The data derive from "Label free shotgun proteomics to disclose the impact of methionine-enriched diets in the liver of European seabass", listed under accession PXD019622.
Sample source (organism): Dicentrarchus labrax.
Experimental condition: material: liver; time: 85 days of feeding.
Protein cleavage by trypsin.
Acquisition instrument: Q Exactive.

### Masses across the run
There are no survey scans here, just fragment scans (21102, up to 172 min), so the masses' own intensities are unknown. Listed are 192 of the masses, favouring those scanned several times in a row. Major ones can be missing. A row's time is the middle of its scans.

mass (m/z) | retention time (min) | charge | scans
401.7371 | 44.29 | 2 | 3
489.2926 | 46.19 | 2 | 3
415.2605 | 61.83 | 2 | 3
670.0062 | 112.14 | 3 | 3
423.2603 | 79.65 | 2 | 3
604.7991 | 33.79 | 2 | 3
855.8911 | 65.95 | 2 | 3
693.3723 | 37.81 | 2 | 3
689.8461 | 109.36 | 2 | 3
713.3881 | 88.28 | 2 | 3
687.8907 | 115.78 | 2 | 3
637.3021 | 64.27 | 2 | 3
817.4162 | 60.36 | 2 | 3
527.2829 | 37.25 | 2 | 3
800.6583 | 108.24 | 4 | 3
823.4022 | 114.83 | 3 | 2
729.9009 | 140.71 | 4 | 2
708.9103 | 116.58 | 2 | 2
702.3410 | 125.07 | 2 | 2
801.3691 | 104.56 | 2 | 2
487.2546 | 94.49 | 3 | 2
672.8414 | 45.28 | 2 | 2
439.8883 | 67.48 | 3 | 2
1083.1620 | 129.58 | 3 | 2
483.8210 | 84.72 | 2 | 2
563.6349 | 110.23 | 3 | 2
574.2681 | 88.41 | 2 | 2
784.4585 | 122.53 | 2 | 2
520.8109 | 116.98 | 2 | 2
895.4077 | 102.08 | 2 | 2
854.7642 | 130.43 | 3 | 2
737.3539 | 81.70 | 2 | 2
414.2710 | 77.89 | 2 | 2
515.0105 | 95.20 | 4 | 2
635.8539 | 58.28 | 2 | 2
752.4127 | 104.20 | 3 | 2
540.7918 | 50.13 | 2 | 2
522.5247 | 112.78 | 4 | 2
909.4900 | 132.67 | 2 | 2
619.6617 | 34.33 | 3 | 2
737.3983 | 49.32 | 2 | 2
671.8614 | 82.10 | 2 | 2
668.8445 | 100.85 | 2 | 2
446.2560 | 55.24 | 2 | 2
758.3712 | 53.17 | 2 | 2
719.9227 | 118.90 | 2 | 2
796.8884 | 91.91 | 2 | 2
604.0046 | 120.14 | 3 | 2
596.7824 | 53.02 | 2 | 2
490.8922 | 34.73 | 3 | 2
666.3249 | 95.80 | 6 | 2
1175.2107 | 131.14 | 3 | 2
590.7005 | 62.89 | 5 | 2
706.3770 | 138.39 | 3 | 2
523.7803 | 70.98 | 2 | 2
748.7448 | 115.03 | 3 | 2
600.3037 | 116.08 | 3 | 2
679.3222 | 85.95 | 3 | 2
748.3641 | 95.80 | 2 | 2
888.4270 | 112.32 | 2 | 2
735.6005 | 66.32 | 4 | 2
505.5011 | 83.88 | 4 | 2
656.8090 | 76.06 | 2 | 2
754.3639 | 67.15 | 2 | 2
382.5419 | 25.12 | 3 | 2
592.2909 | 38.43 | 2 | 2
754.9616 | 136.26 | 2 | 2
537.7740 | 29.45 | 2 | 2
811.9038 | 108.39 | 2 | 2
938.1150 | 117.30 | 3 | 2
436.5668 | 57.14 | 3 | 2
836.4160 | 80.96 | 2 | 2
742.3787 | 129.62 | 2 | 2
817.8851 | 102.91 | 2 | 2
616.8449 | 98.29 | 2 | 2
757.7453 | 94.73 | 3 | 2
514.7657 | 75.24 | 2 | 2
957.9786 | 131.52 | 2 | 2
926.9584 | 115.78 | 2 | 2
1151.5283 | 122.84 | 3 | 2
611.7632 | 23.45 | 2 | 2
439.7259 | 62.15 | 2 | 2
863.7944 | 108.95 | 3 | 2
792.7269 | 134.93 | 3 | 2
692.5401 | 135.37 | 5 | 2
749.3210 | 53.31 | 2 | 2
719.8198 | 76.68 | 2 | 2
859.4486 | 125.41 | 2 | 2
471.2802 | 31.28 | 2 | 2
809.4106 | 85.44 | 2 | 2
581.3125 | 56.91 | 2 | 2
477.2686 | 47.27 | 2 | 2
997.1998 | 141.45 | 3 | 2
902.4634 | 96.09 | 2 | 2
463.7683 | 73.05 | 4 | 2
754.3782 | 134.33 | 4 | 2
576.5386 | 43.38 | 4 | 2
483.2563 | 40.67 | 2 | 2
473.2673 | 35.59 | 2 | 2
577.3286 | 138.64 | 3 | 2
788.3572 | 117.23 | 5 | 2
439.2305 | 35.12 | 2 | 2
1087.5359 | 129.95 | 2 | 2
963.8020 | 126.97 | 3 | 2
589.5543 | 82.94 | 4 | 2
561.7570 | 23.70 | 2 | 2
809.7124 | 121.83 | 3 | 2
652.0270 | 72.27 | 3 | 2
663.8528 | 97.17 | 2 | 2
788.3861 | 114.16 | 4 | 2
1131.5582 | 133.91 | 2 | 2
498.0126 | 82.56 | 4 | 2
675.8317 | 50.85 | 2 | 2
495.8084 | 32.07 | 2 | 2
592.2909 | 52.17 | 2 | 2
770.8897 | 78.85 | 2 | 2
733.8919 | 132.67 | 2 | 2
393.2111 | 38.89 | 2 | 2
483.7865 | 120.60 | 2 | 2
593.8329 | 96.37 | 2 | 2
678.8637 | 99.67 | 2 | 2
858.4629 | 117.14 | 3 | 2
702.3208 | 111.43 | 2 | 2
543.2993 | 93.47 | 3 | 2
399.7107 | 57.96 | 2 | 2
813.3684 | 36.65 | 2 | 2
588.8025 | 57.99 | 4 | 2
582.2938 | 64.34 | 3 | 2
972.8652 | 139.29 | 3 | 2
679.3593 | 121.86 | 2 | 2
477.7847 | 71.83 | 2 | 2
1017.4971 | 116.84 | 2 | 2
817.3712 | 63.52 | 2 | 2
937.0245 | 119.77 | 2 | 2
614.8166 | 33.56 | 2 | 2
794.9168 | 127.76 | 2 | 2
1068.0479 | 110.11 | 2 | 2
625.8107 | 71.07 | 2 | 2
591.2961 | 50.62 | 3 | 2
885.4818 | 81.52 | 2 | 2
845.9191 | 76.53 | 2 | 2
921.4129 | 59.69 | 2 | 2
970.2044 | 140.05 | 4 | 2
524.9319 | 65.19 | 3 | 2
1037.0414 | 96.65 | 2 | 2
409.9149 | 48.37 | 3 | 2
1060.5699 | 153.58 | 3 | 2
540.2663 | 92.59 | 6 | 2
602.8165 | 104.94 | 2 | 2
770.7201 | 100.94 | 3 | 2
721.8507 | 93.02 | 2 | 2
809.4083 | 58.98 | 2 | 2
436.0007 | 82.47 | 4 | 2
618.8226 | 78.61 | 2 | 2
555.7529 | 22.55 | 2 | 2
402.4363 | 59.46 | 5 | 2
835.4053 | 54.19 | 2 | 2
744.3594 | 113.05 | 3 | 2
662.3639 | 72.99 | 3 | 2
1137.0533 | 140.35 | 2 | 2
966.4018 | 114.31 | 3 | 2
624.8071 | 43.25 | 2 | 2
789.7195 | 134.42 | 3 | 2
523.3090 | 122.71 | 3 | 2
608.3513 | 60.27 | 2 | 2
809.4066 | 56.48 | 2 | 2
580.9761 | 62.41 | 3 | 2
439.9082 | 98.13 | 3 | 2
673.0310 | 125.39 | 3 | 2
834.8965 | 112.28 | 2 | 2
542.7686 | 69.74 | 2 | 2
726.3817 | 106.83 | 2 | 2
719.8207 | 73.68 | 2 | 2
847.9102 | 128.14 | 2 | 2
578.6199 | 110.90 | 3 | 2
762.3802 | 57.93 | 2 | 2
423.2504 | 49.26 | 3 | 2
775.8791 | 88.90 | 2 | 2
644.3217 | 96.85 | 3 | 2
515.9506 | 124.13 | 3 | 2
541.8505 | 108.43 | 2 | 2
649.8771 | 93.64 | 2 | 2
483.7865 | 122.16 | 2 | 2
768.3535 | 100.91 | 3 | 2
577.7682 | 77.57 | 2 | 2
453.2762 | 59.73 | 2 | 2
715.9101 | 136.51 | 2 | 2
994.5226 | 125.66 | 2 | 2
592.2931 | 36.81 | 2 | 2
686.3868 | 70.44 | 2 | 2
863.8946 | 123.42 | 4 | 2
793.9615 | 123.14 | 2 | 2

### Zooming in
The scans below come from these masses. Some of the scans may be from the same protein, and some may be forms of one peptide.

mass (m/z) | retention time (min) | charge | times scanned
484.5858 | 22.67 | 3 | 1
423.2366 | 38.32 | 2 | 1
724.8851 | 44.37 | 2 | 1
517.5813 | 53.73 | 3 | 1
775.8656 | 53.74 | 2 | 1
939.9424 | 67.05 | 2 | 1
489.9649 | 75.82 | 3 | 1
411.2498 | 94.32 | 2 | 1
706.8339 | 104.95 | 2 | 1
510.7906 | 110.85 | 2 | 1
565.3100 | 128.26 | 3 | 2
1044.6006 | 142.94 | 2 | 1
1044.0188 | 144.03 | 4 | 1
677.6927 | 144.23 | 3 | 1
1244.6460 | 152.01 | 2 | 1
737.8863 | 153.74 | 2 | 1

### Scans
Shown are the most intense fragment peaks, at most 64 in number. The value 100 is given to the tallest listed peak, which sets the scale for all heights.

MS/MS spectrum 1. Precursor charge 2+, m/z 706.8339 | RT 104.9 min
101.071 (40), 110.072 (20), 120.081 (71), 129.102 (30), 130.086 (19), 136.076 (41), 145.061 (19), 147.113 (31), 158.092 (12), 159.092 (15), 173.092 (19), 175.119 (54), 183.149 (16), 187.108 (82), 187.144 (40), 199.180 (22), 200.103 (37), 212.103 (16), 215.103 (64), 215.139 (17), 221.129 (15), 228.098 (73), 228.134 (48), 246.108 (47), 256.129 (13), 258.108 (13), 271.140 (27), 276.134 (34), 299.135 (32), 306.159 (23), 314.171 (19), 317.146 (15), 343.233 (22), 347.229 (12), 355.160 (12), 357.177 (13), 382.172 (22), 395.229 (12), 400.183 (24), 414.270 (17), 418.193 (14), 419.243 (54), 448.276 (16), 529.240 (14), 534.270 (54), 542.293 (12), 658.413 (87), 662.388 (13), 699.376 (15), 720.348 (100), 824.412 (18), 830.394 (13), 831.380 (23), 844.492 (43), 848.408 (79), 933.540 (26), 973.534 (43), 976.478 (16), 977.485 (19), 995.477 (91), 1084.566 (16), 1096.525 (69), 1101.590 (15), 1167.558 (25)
Peptide call: SGTATFQWDIMR
Confidence: near certain
Peak labels: 720.348: y5, 995.477: y7, 848.408: y6, 228.098: b3-H2O, 120.081: immonium F, 1096.525: y8, 419.243: y3, 175.119: y1, 534.270: y4, 246.108: b3, 101.071: immonium Q, 276.134: internal FQ, 299.135: b4-H2O, 1167.558: y9, 400.183: b5-H2O, 306.159: y2, 831.380: y6-NH3, 145.061: b2, 173.092: internal TA, 159.092: immonium W, 317.146: b4, 418.193: b5, 830.394: y6-H2O, 158.092: y1-NH3

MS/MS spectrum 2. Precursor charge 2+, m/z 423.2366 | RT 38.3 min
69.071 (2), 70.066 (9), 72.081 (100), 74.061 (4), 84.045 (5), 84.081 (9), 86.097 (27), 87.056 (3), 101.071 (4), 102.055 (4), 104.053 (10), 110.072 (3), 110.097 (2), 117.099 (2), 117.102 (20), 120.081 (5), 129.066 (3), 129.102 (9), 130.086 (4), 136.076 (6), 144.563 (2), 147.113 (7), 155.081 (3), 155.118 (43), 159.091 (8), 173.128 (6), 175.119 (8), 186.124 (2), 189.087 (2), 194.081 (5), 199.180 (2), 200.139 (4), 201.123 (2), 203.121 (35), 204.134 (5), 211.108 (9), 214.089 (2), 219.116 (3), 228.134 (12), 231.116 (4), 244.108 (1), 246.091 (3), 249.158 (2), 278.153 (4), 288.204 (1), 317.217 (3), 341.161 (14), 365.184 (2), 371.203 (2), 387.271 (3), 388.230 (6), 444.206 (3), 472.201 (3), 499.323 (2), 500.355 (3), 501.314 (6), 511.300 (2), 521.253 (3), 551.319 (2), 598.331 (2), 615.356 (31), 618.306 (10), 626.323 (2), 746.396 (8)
Peptide call: VMNINVR
Confidence: near certain
Peak labels: 72.081: immonium V, 203.121: a2, 615.356: y5, 86.097: immonium L/I, 228.134: internal NI, 104.053: immonium M, 175.119: y1, 746.396: y6, 501.314: y4, 388.230: y3, 231.116: b2, 200.139: internal NI-CO, 87.056: immonium N, 246.091: internal MN, 598.331: y5-NH3, 371.203: y3-NH3

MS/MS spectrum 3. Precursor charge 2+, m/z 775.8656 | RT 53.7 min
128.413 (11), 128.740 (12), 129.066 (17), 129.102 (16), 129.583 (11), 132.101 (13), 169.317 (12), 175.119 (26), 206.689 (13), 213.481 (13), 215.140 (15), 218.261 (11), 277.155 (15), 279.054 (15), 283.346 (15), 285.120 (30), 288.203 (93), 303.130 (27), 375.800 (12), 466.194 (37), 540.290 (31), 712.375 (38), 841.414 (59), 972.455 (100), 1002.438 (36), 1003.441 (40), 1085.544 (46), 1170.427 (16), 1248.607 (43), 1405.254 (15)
Peptide call: SSQYLMETAHDLR
Confidence: near certain
Peak labels: 972.455: y8, 288.203: y2, 841.414: y7, 1085.544: y9, 1248.607: y10, 712.375: y6, 466.194: b4, 540.290: y4, 285.120: b3-H2O, 303.130: b3, 175.119: y1, 277.155: internal YL

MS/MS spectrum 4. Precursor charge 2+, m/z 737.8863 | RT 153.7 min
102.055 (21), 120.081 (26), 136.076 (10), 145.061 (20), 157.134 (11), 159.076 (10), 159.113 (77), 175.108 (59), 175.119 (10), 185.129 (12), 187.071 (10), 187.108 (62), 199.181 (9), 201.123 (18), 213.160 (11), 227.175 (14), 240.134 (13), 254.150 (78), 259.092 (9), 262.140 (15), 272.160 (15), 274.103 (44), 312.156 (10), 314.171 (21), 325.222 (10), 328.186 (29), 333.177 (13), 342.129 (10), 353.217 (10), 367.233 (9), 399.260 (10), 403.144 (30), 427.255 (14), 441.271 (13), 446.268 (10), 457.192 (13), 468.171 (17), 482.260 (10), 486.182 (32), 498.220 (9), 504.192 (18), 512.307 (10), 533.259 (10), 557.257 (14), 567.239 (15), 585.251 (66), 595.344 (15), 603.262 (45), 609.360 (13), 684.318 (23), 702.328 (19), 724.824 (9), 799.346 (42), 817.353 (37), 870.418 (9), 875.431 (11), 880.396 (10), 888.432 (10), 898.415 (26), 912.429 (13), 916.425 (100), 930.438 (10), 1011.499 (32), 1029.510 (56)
Peptide call: SGEETVVDVILASVG
Confidence: near certain
Peak labels: 916.425: b9, 254.150: internal LAS-H2O, 159.113: internal SV-CO, 585.251: b6-H2O, 187.108: internal SV, 175.108: y2, 1029.510: b10, 603.262: b6, 274.103: b3, 799.346: b8-H2O, 817.353: b8, 486.182: b5-H2O, 1011.499: b10-H2O, 403.144: b4, 328.186: internal DVI, 898.415: b9-H2O, 684.318: b7-H2O, 314.171: internal VVD, 102.055: immonium E, 145.061: b2, 702.328: b7, 504.192: b5, 201.123: internal TV, 272.160: internal LAS, 262.140: y3, 427.255: internal VDVI, 227.175: internal IL, 441.271: internal DVIL, 333.177: y4, 185.129: internal LA, 157.134: internal LA-CO, 213.160: internal VI, 888.432: a9, 187.071: internal GE, 159.076: internal AS, 199.181: internal IL-CO, 259.092: internal EE

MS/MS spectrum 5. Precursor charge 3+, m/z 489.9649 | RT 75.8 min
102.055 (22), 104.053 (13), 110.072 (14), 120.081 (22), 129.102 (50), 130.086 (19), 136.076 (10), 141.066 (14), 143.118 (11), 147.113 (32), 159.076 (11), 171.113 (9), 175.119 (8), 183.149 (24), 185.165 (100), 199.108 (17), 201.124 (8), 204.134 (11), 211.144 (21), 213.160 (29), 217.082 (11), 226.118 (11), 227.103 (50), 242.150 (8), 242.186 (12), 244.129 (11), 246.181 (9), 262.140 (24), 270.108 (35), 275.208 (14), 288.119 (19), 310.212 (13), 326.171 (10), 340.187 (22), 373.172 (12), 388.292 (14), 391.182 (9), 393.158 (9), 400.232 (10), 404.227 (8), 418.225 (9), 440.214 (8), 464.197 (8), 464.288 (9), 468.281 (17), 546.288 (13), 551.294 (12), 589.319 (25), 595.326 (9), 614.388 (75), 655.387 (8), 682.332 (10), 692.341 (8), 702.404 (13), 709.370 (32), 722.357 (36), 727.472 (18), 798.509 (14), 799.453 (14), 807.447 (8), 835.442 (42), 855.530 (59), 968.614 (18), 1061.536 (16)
Peptide call: VIASELGALPELKK
Confidence: near certain
Peak labels: 185.165: a2, 614.388: y5, 855.530: y8, 129.102: y1-H2O, 270.108: internal ASE-H2O, 147.113: y1, 213.160: b2, 102.055: immonium E, 340.187: internal LPE, 130.086: y1-NH3, 288.119: internal ASE, 727.472: y6, 968.614: y9, 468.281: internal PELK, 388.292: y3, 275.208: y2, 798.509: y7, 242.150: internal LGA

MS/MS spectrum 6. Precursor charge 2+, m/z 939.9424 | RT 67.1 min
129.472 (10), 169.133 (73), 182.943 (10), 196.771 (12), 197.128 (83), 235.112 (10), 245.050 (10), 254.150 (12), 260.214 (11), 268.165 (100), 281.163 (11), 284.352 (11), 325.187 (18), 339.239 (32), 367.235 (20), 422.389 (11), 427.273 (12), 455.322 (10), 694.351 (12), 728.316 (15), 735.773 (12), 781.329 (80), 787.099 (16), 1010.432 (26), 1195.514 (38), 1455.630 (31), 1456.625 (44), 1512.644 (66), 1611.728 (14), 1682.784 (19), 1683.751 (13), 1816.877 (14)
Peptide call: PVAVGPYGQTQPSC(cam)FDR
Confidence: very likely
Peak labels: 268.165: b3, 197.128: b2, 781.329: y6, 169.133: a2, 1512.644: y13, 1456.625: y12 13C, 1195.514: y10, 339.239: a4, 1455.630: y12, 1010.432: y8, 367.235: b4, 325.187: internal AVGP, 728.316: y12^2+, 1611.728: y14, 254.150: internal VGP

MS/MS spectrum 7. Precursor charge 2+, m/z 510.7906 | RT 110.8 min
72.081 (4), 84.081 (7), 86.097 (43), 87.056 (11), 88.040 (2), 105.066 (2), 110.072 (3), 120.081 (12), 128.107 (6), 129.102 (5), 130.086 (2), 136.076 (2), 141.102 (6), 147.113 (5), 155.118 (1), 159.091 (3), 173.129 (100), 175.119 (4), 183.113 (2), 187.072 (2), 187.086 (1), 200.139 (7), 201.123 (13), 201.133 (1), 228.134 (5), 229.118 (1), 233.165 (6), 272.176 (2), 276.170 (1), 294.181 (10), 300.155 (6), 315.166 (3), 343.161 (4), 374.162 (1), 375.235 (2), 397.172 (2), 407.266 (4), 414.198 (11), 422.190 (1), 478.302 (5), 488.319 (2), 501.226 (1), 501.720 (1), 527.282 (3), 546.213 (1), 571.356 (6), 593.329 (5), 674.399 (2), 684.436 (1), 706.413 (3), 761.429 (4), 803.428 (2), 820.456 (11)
Peptide call: SINIDALFK
Confidence: near certain
Peak labels: 173.129: a2, 86.097: immonium L/I, 201.123: b2, 120.081: immonium F, 414.198: internal NIDA, 87.056: immonium N, 820.456: y7, 294.181: y2, 200.139: internal IN-CO, 84.081: immonium K-NH3, 300.155: internal IDA, 478.302: y4, 228.134: internal IN, 147.113: y1, 129.102: y1-H2O, 593.329: y5, 343.161: internal NID, 407.266: y3, 315.166: b3, 706.413: y6, 130.086: y1-NH3, 183.113: b2-H2O, 803.428: y7-NH3, 88.040: immonium D, 187.072: internal DA, 276.170: y2-H2O, 229.118: internal ID

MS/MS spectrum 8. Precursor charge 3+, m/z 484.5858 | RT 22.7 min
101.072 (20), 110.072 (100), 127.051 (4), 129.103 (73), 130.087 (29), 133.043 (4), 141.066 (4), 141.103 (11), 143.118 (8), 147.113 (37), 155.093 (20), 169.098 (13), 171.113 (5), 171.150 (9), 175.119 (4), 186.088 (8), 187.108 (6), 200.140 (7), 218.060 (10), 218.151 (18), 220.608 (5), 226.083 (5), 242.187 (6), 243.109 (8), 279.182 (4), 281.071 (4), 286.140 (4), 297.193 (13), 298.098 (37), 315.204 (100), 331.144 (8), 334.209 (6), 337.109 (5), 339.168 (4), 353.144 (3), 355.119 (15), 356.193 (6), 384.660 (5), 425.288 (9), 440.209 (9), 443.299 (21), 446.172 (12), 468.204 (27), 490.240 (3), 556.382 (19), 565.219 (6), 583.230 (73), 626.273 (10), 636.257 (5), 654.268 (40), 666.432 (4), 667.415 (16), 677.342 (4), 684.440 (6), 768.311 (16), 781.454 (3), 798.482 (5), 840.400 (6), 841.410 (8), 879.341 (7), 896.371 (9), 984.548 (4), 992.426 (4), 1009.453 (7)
Peptide call: HC(cam)GLDANQLKPAK
Confidence: near certain
Peak labels: 315.204: y3, 110.072: immonium H, 583.230: b5, 129.103: y1-H2O, 654.268: b6, 298.098: b2, 147.113: y1, 130.087: y1-NH3, 468.204: b4, 443.299: y4, 101.072: immonium Q, 556.382: y5, 218.151: y2, 768.311: b7, 667.415: y6-NH3, 355.119: b3, 297.193: y3-H2O, 169.098: internal PA, 446.172: internal C(cam)GLD, 141.103: internal PA-CO, 218.060: internal C(cam)G, 626.273: a6, 425.288: y4-H2O, 896.371: b8, 440.209: a4, 186.088: internal AN, 331.144: internal C(cam)GL, 243.109: internal NQ, 143.118: internal GL-CO, 1009.453: b9, 879.341: b8-NH3, 200.140: y2-H2O, 565.219: b5-H2O, 334.209: y6-NH3^2+, 356.193: internal NQL, 684.440: y6, 242.187: internal LK, 798.482: y7, 384.660: b7^2+, 171.113: internal GL, 337.109: b3-H2O, 636.257: b6-H2O, 992.426: b9-NH3, 133.043: immonium C(cam), 984.548: y9, 286.140: internal GLD, 781.454: y7-NH3

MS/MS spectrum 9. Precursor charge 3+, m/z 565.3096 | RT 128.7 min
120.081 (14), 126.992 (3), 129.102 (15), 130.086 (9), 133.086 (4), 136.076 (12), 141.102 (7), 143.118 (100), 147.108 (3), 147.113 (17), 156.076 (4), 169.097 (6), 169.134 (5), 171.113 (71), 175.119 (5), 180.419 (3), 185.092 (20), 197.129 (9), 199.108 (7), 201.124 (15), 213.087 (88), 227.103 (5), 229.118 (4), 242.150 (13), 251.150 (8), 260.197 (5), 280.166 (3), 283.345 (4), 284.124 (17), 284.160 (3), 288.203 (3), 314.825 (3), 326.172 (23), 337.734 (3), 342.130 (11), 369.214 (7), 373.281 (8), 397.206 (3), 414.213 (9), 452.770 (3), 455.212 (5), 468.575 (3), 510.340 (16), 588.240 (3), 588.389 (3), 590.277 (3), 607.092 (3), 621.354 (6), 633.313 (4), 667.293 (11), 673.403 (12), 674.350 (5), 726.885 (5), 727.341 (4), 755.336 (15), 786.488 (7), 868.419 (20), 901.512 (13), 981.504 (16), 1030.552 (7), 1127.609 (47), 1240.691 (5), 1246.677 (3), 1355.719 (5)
Peptide call: unassigned

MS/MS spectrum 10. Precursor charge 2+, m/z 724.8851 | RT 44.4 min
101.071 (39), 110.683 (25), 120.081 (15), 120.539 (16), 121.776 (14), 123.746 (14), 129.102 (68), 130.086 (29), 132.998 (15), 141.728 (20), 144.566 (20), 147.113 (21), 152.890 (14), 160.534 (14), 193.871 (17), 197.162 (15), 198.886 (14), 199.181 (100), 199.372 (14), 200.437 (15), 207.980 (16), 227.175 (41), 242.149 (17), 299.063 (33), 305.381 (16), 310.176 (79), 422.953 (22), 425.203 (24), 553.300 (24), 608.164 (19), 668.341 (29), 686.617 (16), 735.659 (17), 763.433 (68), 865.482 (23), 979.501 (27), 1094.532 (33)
Peptide call: ILQDDTPIKDYK
Confidence: near certain
Peak labels: 199.181: a2, 310.176: y2, 129.102: y1-H2O, 763.433: y6, 227.175: b2, 101.071: immonium Q, 1094.532: y9, 130.086: y1-NH3, 668.341: y11^2+, 979.501: y8, 553.300: y4, 425.203: y3, 147.113: y1, 242.149: internal LQ

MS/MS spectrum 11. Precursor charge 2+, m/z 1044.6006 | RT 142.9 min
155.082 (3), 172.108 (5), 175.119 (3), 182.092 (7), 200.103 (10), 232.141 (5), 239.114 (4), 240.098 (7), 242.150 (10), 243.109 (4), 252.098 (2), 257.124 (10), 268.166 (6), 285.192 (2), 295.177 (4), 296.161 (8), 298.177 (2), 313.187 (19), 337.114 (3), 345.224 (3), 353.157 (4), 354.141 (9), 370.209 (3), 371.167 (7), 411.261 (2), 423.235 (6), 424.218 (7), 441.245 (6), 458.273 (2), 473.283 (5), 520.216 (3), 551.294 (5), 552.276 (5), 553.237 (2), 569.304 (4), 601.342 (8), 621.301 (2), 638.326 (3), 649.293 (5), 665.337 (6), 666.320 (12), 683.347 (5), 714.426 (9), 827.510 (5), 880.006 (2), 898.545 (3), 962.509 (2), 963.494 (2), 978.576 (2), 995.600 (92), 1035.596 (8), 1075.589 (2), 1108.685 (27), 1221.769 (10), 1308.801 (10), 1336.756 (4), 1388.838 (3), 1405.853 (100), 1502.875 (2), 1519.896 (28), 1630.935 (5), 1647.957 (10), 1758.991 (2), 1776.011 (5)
Peptide call: QAIQQNPSLLPALLQQLGR
Confidence: near certain
Peak labels: 1405.853: y13, 995.600: y9, 1519.896: y14, 1108.685: y10, 313.187: b3, 666.320: b6-NH3, 1647.957: y15, 200.103: b2, 257.124: internal QQ, 242.150: internal IQ, 1308.801: y12, 1221.769: y11, 714.426: y6, 1035.596: prec-H2O^2+, 296.161: b3-NH3, 601.342: y5, 424.218: b4-NH3, 371.167: internal QQN, 182.092: b2-H2O, 665.337: b6-H2O, 441.245: b4, 423.235: b4-H2O, 827.510: y7, 473.283: y4, 551.294: b5-H2O, 1776.011: y16, 683.347: b6, 1630.935: y15-NH3, 232.141: y2, 552.276: b5-NH3, 172.108: a2, 243.109: internal QN, 569.304: b5, 295.177: b3-H2O, 370.209: internal IQQ, 1388.838: y13-NH3, 345.224: y3, 898.545: y8, 175.119: y1, 978.576: y9-NH3, 1502.875: y14-NH3, 298.177: internal PSL, 411.261: internal PSLL, 1075.589: b10-H2O, 962.509: b9-H2O, 963.494: b9-NH3, 1758.991: y16-NH3, 285.192: a3

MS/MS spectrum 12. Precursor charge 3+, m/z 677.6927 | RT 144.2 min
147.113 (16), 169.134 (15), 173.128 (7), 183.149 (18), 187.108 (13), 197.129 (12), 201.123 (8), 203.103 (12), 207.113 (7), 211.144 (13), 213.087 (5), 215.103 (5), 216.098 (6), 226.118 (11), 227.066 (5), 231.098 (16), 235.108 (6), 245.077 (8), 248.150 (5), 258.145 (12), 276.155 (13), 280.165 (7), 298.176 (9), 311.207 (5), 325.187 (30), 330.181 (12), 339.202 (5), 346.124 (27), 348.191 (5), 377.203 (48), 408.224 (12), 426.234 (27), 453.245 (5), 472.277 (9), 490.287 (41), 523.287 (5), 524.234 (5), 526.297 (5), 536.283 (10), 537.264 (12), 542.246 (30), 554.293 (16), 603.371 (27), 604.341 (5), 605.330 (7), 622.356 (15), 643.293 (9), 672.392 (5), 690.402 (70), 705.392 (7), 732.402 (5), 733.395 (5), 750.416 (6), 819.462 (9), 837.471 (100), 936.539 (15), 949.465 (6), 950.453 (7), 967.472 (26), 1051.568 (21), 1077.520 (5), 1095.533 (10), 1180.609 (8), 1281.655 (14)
Peptide call: GAPLNTPVTEDVFSILTEK
Confidence: near certain
Peak labels: 837.471: y7, 690.402: y6, 377.203: y3, 490.287: y4, 542.246: internal PVTED, 325.187: internal PLN, 346.124: internal TED, 603.371: y5, 426.234: internal PLNT, 1051.568: y9, 183.149: internal PL-CO, 554.293: b6, 147.113: y1, 231.098: internal TE, 169.134: internal PV-CO, 622.356: internal PLNTPV, 936.539: y8, 1281.655: y11, 211.144: internal PL, 276.155: y2, 187.108: internal DV-CO, 197.129: internal PV, 203.103: internal TE-CO, 258.145: y2-H2O, 537.264: b6-NH3, 330.181: internal FSI-H2O, 226.118: b3, 1095.533: b11, 536.283: b6-H2O, 298.176: internal TPV, 472.277: y4-H2O, 819.462: y7-H2O, 1180.609: y10, 201.123: internal VT, 245.077: internal ED, 173.128: internal VT-CO, 280.165: internal TPV-H2O, 207.113: internal FS-CO, 750.416: b8, 235.108: internal FS, 216.098: internal NT, 523.287: internal PLNTP, 453.245: b5, 526.297: a6, 227.066: internal ED-H2O, 213.087: internal TE-H2O, 733.395: b8-NH3, 311.207: a4, 732.402: b8-H2O, 348.191: internal FSI, 339.202: b4, 1077.520: b11-H2O, 672.392: y6-H2O, 215.103: internal DV

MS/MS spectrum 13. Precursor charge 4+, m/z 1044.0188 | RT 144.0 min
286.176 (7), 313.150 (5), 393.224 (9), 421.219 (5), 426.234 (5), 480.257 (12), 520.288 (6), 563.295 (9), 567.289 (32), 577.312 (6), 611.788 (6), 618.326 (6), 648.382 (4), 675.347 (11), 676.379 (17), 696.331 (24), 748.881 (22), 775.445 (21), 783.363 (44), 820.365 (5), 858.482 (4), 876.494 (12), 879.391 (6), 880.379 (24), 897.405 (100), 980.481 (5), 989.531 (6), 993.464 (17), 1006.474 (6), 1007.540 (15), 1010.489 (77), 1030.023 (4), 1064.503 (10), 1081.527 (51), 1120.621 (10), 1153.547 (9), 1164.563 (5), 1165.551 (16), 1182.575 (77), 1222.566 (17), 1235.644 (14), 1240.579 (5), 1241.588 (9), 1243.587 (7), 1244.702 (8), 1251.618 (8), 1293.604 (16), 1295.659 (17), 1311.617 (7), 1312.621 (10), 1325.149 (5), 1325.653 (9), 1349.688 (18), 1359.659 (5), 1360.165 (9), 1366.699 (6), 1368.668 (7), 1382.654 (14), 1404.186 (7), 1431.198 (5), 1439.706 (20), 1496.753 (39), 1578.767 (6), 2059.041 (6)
Peptide call: AALPSHVVTMLDNFPTNLHPMSQFSAAITALNSESSFAR
Confidence: near certain
Peak labels: 897.405: y8, 1010.489: y9, 1182.575: y11, 1081.527: y10, 783.363: y7, 1496.753: b14, 567.289: y5, 696.331: y6, 880.379: y8-NH3, 748.881: b14^2+, 775.445: b8, 1439.706: b27^2+, 1349.688: b13, 993.464: y9-NH3, 1295.659: y12, 676.379: b7, 1165.551: y11-NH3, 1007.540: b10, 1235.644: b12, 480.257: y4, 876.494: b9, 675.347: b13^2+, 1120.621: b11, 1064.503: y10-NH3, 1360.165: b25-NH3^2+, 393.224: y3, 1325.653: b24^2+ 13C, 563.295: internal PTNLH, 1251.618: b23^2+, 1404.186: b26^2+, 1368.668: b25^2+, 286.176: internal AIT, 879.391: y8-H2O, 1366.699: y13, 577.312: b6, 520.288: internal PSHVV, 618.326: b12^2+, 2059.041: b19, 989.531: b10-H2O, 421.219: internal PSHV, 1431.198: b27-NH3^2+, 313.150: internal PTN, 1164.563: y11-H2O, 1359.659: b25-H2O^2+, 426.234: internal PTNL, 1325.149: b24^2+, 1030.023: b19^2+, 858.482: b9-H2O, 648.382: a7

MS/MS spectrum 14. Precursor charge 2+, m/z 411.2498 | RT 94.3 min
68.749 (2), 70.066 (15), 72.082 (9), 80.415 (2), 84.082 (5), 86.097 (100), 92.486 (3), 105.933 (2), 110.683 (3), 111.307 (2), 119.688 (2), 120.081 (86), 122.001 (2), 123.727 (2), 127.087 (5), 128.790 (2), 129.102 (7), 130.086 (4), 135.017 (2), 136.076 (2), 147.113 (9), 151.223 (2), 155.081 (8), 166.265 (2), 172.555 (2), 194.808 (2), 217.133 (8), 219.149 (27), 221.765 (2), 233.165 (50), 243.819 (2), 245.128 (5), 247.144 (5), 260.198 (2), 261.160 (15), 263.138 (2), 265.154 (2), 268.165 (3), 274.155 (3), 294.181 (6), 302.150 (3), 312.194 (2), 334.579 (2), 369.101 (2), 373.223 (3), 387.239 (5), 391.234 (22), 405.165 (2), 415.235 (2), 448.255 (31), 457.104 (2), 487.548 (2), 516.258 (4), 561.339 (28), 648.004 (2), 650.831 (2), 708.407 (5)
Peptide call: LFLGPFK
Confidence: near certain
Peak labels: 86.097: immonium L/I, 120.081: immonium F, 233.165: a2, 448.255: y4, 561.339: y5, 391.234: y3, 70.066: immonium P, 261.160: b2, 147.113: y1, 217.133: internal PF-CO, 155.081: internal GP, 129.102: y1-H2O, 294.181: y2, 127.087: internal GP-CO, 708.407: y6, 84.082: immonium K-NH3, 245.128: internal PF, 130.086: y1-NH3, 268.165: internal LGP, 373.223: y3-H2O, 302.150: internal GPF, 415.235: internal FLGP

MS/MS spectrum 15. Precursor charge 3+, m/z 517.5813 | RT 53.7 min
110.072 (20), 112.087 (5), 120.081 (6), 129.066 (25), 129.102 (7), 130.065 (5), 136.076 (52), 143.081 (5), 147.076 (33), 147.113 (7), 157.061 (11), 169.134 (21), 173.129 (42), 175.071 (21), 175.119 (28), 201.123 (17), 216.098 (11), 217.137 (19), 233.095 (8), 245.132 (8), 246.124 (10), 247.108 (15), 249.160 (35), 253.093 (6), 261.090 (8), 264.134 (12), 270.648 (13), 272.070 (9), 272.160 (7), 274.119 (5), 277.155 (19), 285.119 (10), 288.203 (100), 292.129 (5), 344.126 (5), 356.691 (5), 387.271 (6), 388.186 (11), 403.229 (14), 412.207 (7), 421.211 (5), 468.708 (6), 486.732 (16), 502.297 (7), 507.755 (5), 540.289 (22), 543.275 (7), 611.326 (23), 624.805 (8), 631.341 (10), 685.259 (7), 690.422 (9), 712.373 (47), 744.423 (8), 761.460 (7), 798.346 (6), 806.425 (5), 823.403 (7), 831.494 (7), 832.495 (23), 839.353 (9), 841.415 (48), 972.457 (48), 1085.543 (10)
The same neutral mass as scan 3, in a different charge state and at about the same time. The peaks in common include that scan's y1, y2, y4, y6, y7, y8 and y9.
Peptide call: SSQYLMETAHDLR
Confidence: near certain
Peak labels: 288.203: y2, 136.076: immonium Y, 841.415: y7, 972.457: y8, 712.373: y6, 249.160: internal YL-CO, 147.076: a2, 175.119: y1, 611.326: y5, 540.289: y4, 175.071: b2, 110.072: immonium H, 217.137: internal LM-CO, 277.155: internal YL, 486.732: y8^2+, 403.229: y3, 270.648: y4^2+, 264.134: internal QY-CO, 157.061: b2-H2O, 216.098: internal SQ, 1085.543: y9, 285.119: b3-H2O, 839.353: b7, 261.090: internal ME, 624.805: y10^2+, 233.095: internal ME-CO, 245.132: internal LM, 823.403: y7-H2O, 412.207: y7-H2O^2+, 543.275: y9^2+, 253.093: internal HD, 421.211: y7^2+, 112.087: immonium R-NH3, 292.129: internal QY, 356.691: y6^2+
Looks chimeric with: QC(cam)IEDVIR (2+), giving 387.271: y3, 502.297: y4, 631.341: y5, 744.423: y6

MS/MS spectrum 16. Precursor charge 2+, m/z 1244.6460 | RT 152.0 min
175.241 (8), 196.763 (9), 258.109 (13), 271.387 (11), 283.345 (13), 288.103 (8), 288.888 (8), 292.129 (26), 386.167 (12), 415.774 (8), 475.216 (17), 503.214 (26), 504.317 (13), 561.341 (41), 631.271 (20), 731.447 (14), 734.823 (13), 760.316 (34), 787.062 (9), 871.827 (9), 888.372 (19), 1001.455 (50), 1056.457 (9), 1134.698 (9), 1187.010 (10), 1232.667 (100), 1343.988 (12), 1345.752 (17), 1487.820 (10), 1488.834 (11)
Peptide call: (pyro)-QDIYQEQLAAIPEFQGLGPLFK
Confidence: very likely
Peak labels: 1232.667: y11, 1001.455: b8, 561.341: y5, 760.316: b6, 292.129: internal YQ, 503.214: b4, 631.271: b5, 888.372: b7, 1345.752: y12, 475.216: a4, 731.447: y7, 504.317: y4, 258.109: internal QE, 386.167: internal QEQ, 1488.834: y14 13C, 1487.820: y14

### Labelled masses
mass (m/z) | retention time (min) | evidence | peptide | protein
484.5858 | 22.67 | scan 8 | HC(cam)GLDANQLKPAK | etfdh
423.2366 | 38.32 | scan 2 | VMNINVR | Ketoreductase domain-containing protein (A0A8C4EWN6)
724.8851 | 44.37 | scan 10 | ILQDDTPIKDYK | rad23aa
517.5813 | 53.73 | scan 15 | SSQYLMETAHDLR | Leucine--tRNA ligase, cytoplasmic (A0A8C4GK88)
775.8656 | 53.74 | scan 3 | SSQYLMETAHDLR | Leucine--tRNA ligase, cytoplasmic (A0A8C4GK88)
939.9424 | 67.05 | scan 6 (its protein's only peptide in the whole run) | PVAVGPYGQTQPSC(cam)FDR | romo1 (rests on one peptide)
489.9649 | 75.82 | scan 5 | VIASELGALPELKK | Leucine--tRNA ligase, cytoplasmic (A0A8C4GK88)
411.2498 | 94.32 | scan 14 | LFLGPFK | ogal
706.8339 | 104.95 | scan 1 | SGTATFQWDIMR | Leucine--tRNA ligase, cytoplasmic (A0A8C4GK88)
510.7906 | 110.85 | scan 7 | SINIDALFK | tegt
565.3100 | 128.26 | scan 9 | unlabelled | -
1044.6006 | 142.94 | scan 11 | QAIQQNPSLLPALLQQLGR | rad23aa
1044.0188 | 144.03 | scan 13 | AALPSHVVTMLDNFPTNLHPMSQFSAAITALNSESSFAR | Citrate synthase (A0A172EAL9)
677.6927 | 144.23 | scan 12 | GAPLNTPVTEDVFSILTEK | etfdh
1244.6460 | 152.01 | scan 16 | (pyro)-QDIYQEQLAAIPEFQGLGPLFK | copg2
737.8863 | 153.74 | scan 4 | SGEETVVDVILASVG | copg2

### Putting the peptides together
- Scans 1, 3, 5 and 15: 3 peptides of Leucine--tRNA ligase, cytoplasmic (LOC127363473, A0A8C4GK88). These scans cover residues 261-272, 1015-1027 and 1088-1101 of its 1293 residues.
- Scans 4 and 16: 2 peptides of Coatomer subunit gamma (copg2, A0A8C4I4I6). These scans cover residues 660-681 and 909-923 of its 923 residues.
- Scans 8 and 12: 2 peptides of Electron transfer flavoprotein-ubiquinone oxidoreductase (etfdh, A0A8C4HPZ1). These scans cover residues 142-160 and 495-507 of its 624 residues.
- Scans 10 and 11: 2 peptides of UV excision repair protein RAD23 (rad23aa, A0A8P4KBJ0). These scans cover residues 52-63 and 250-268 of its 366 residues.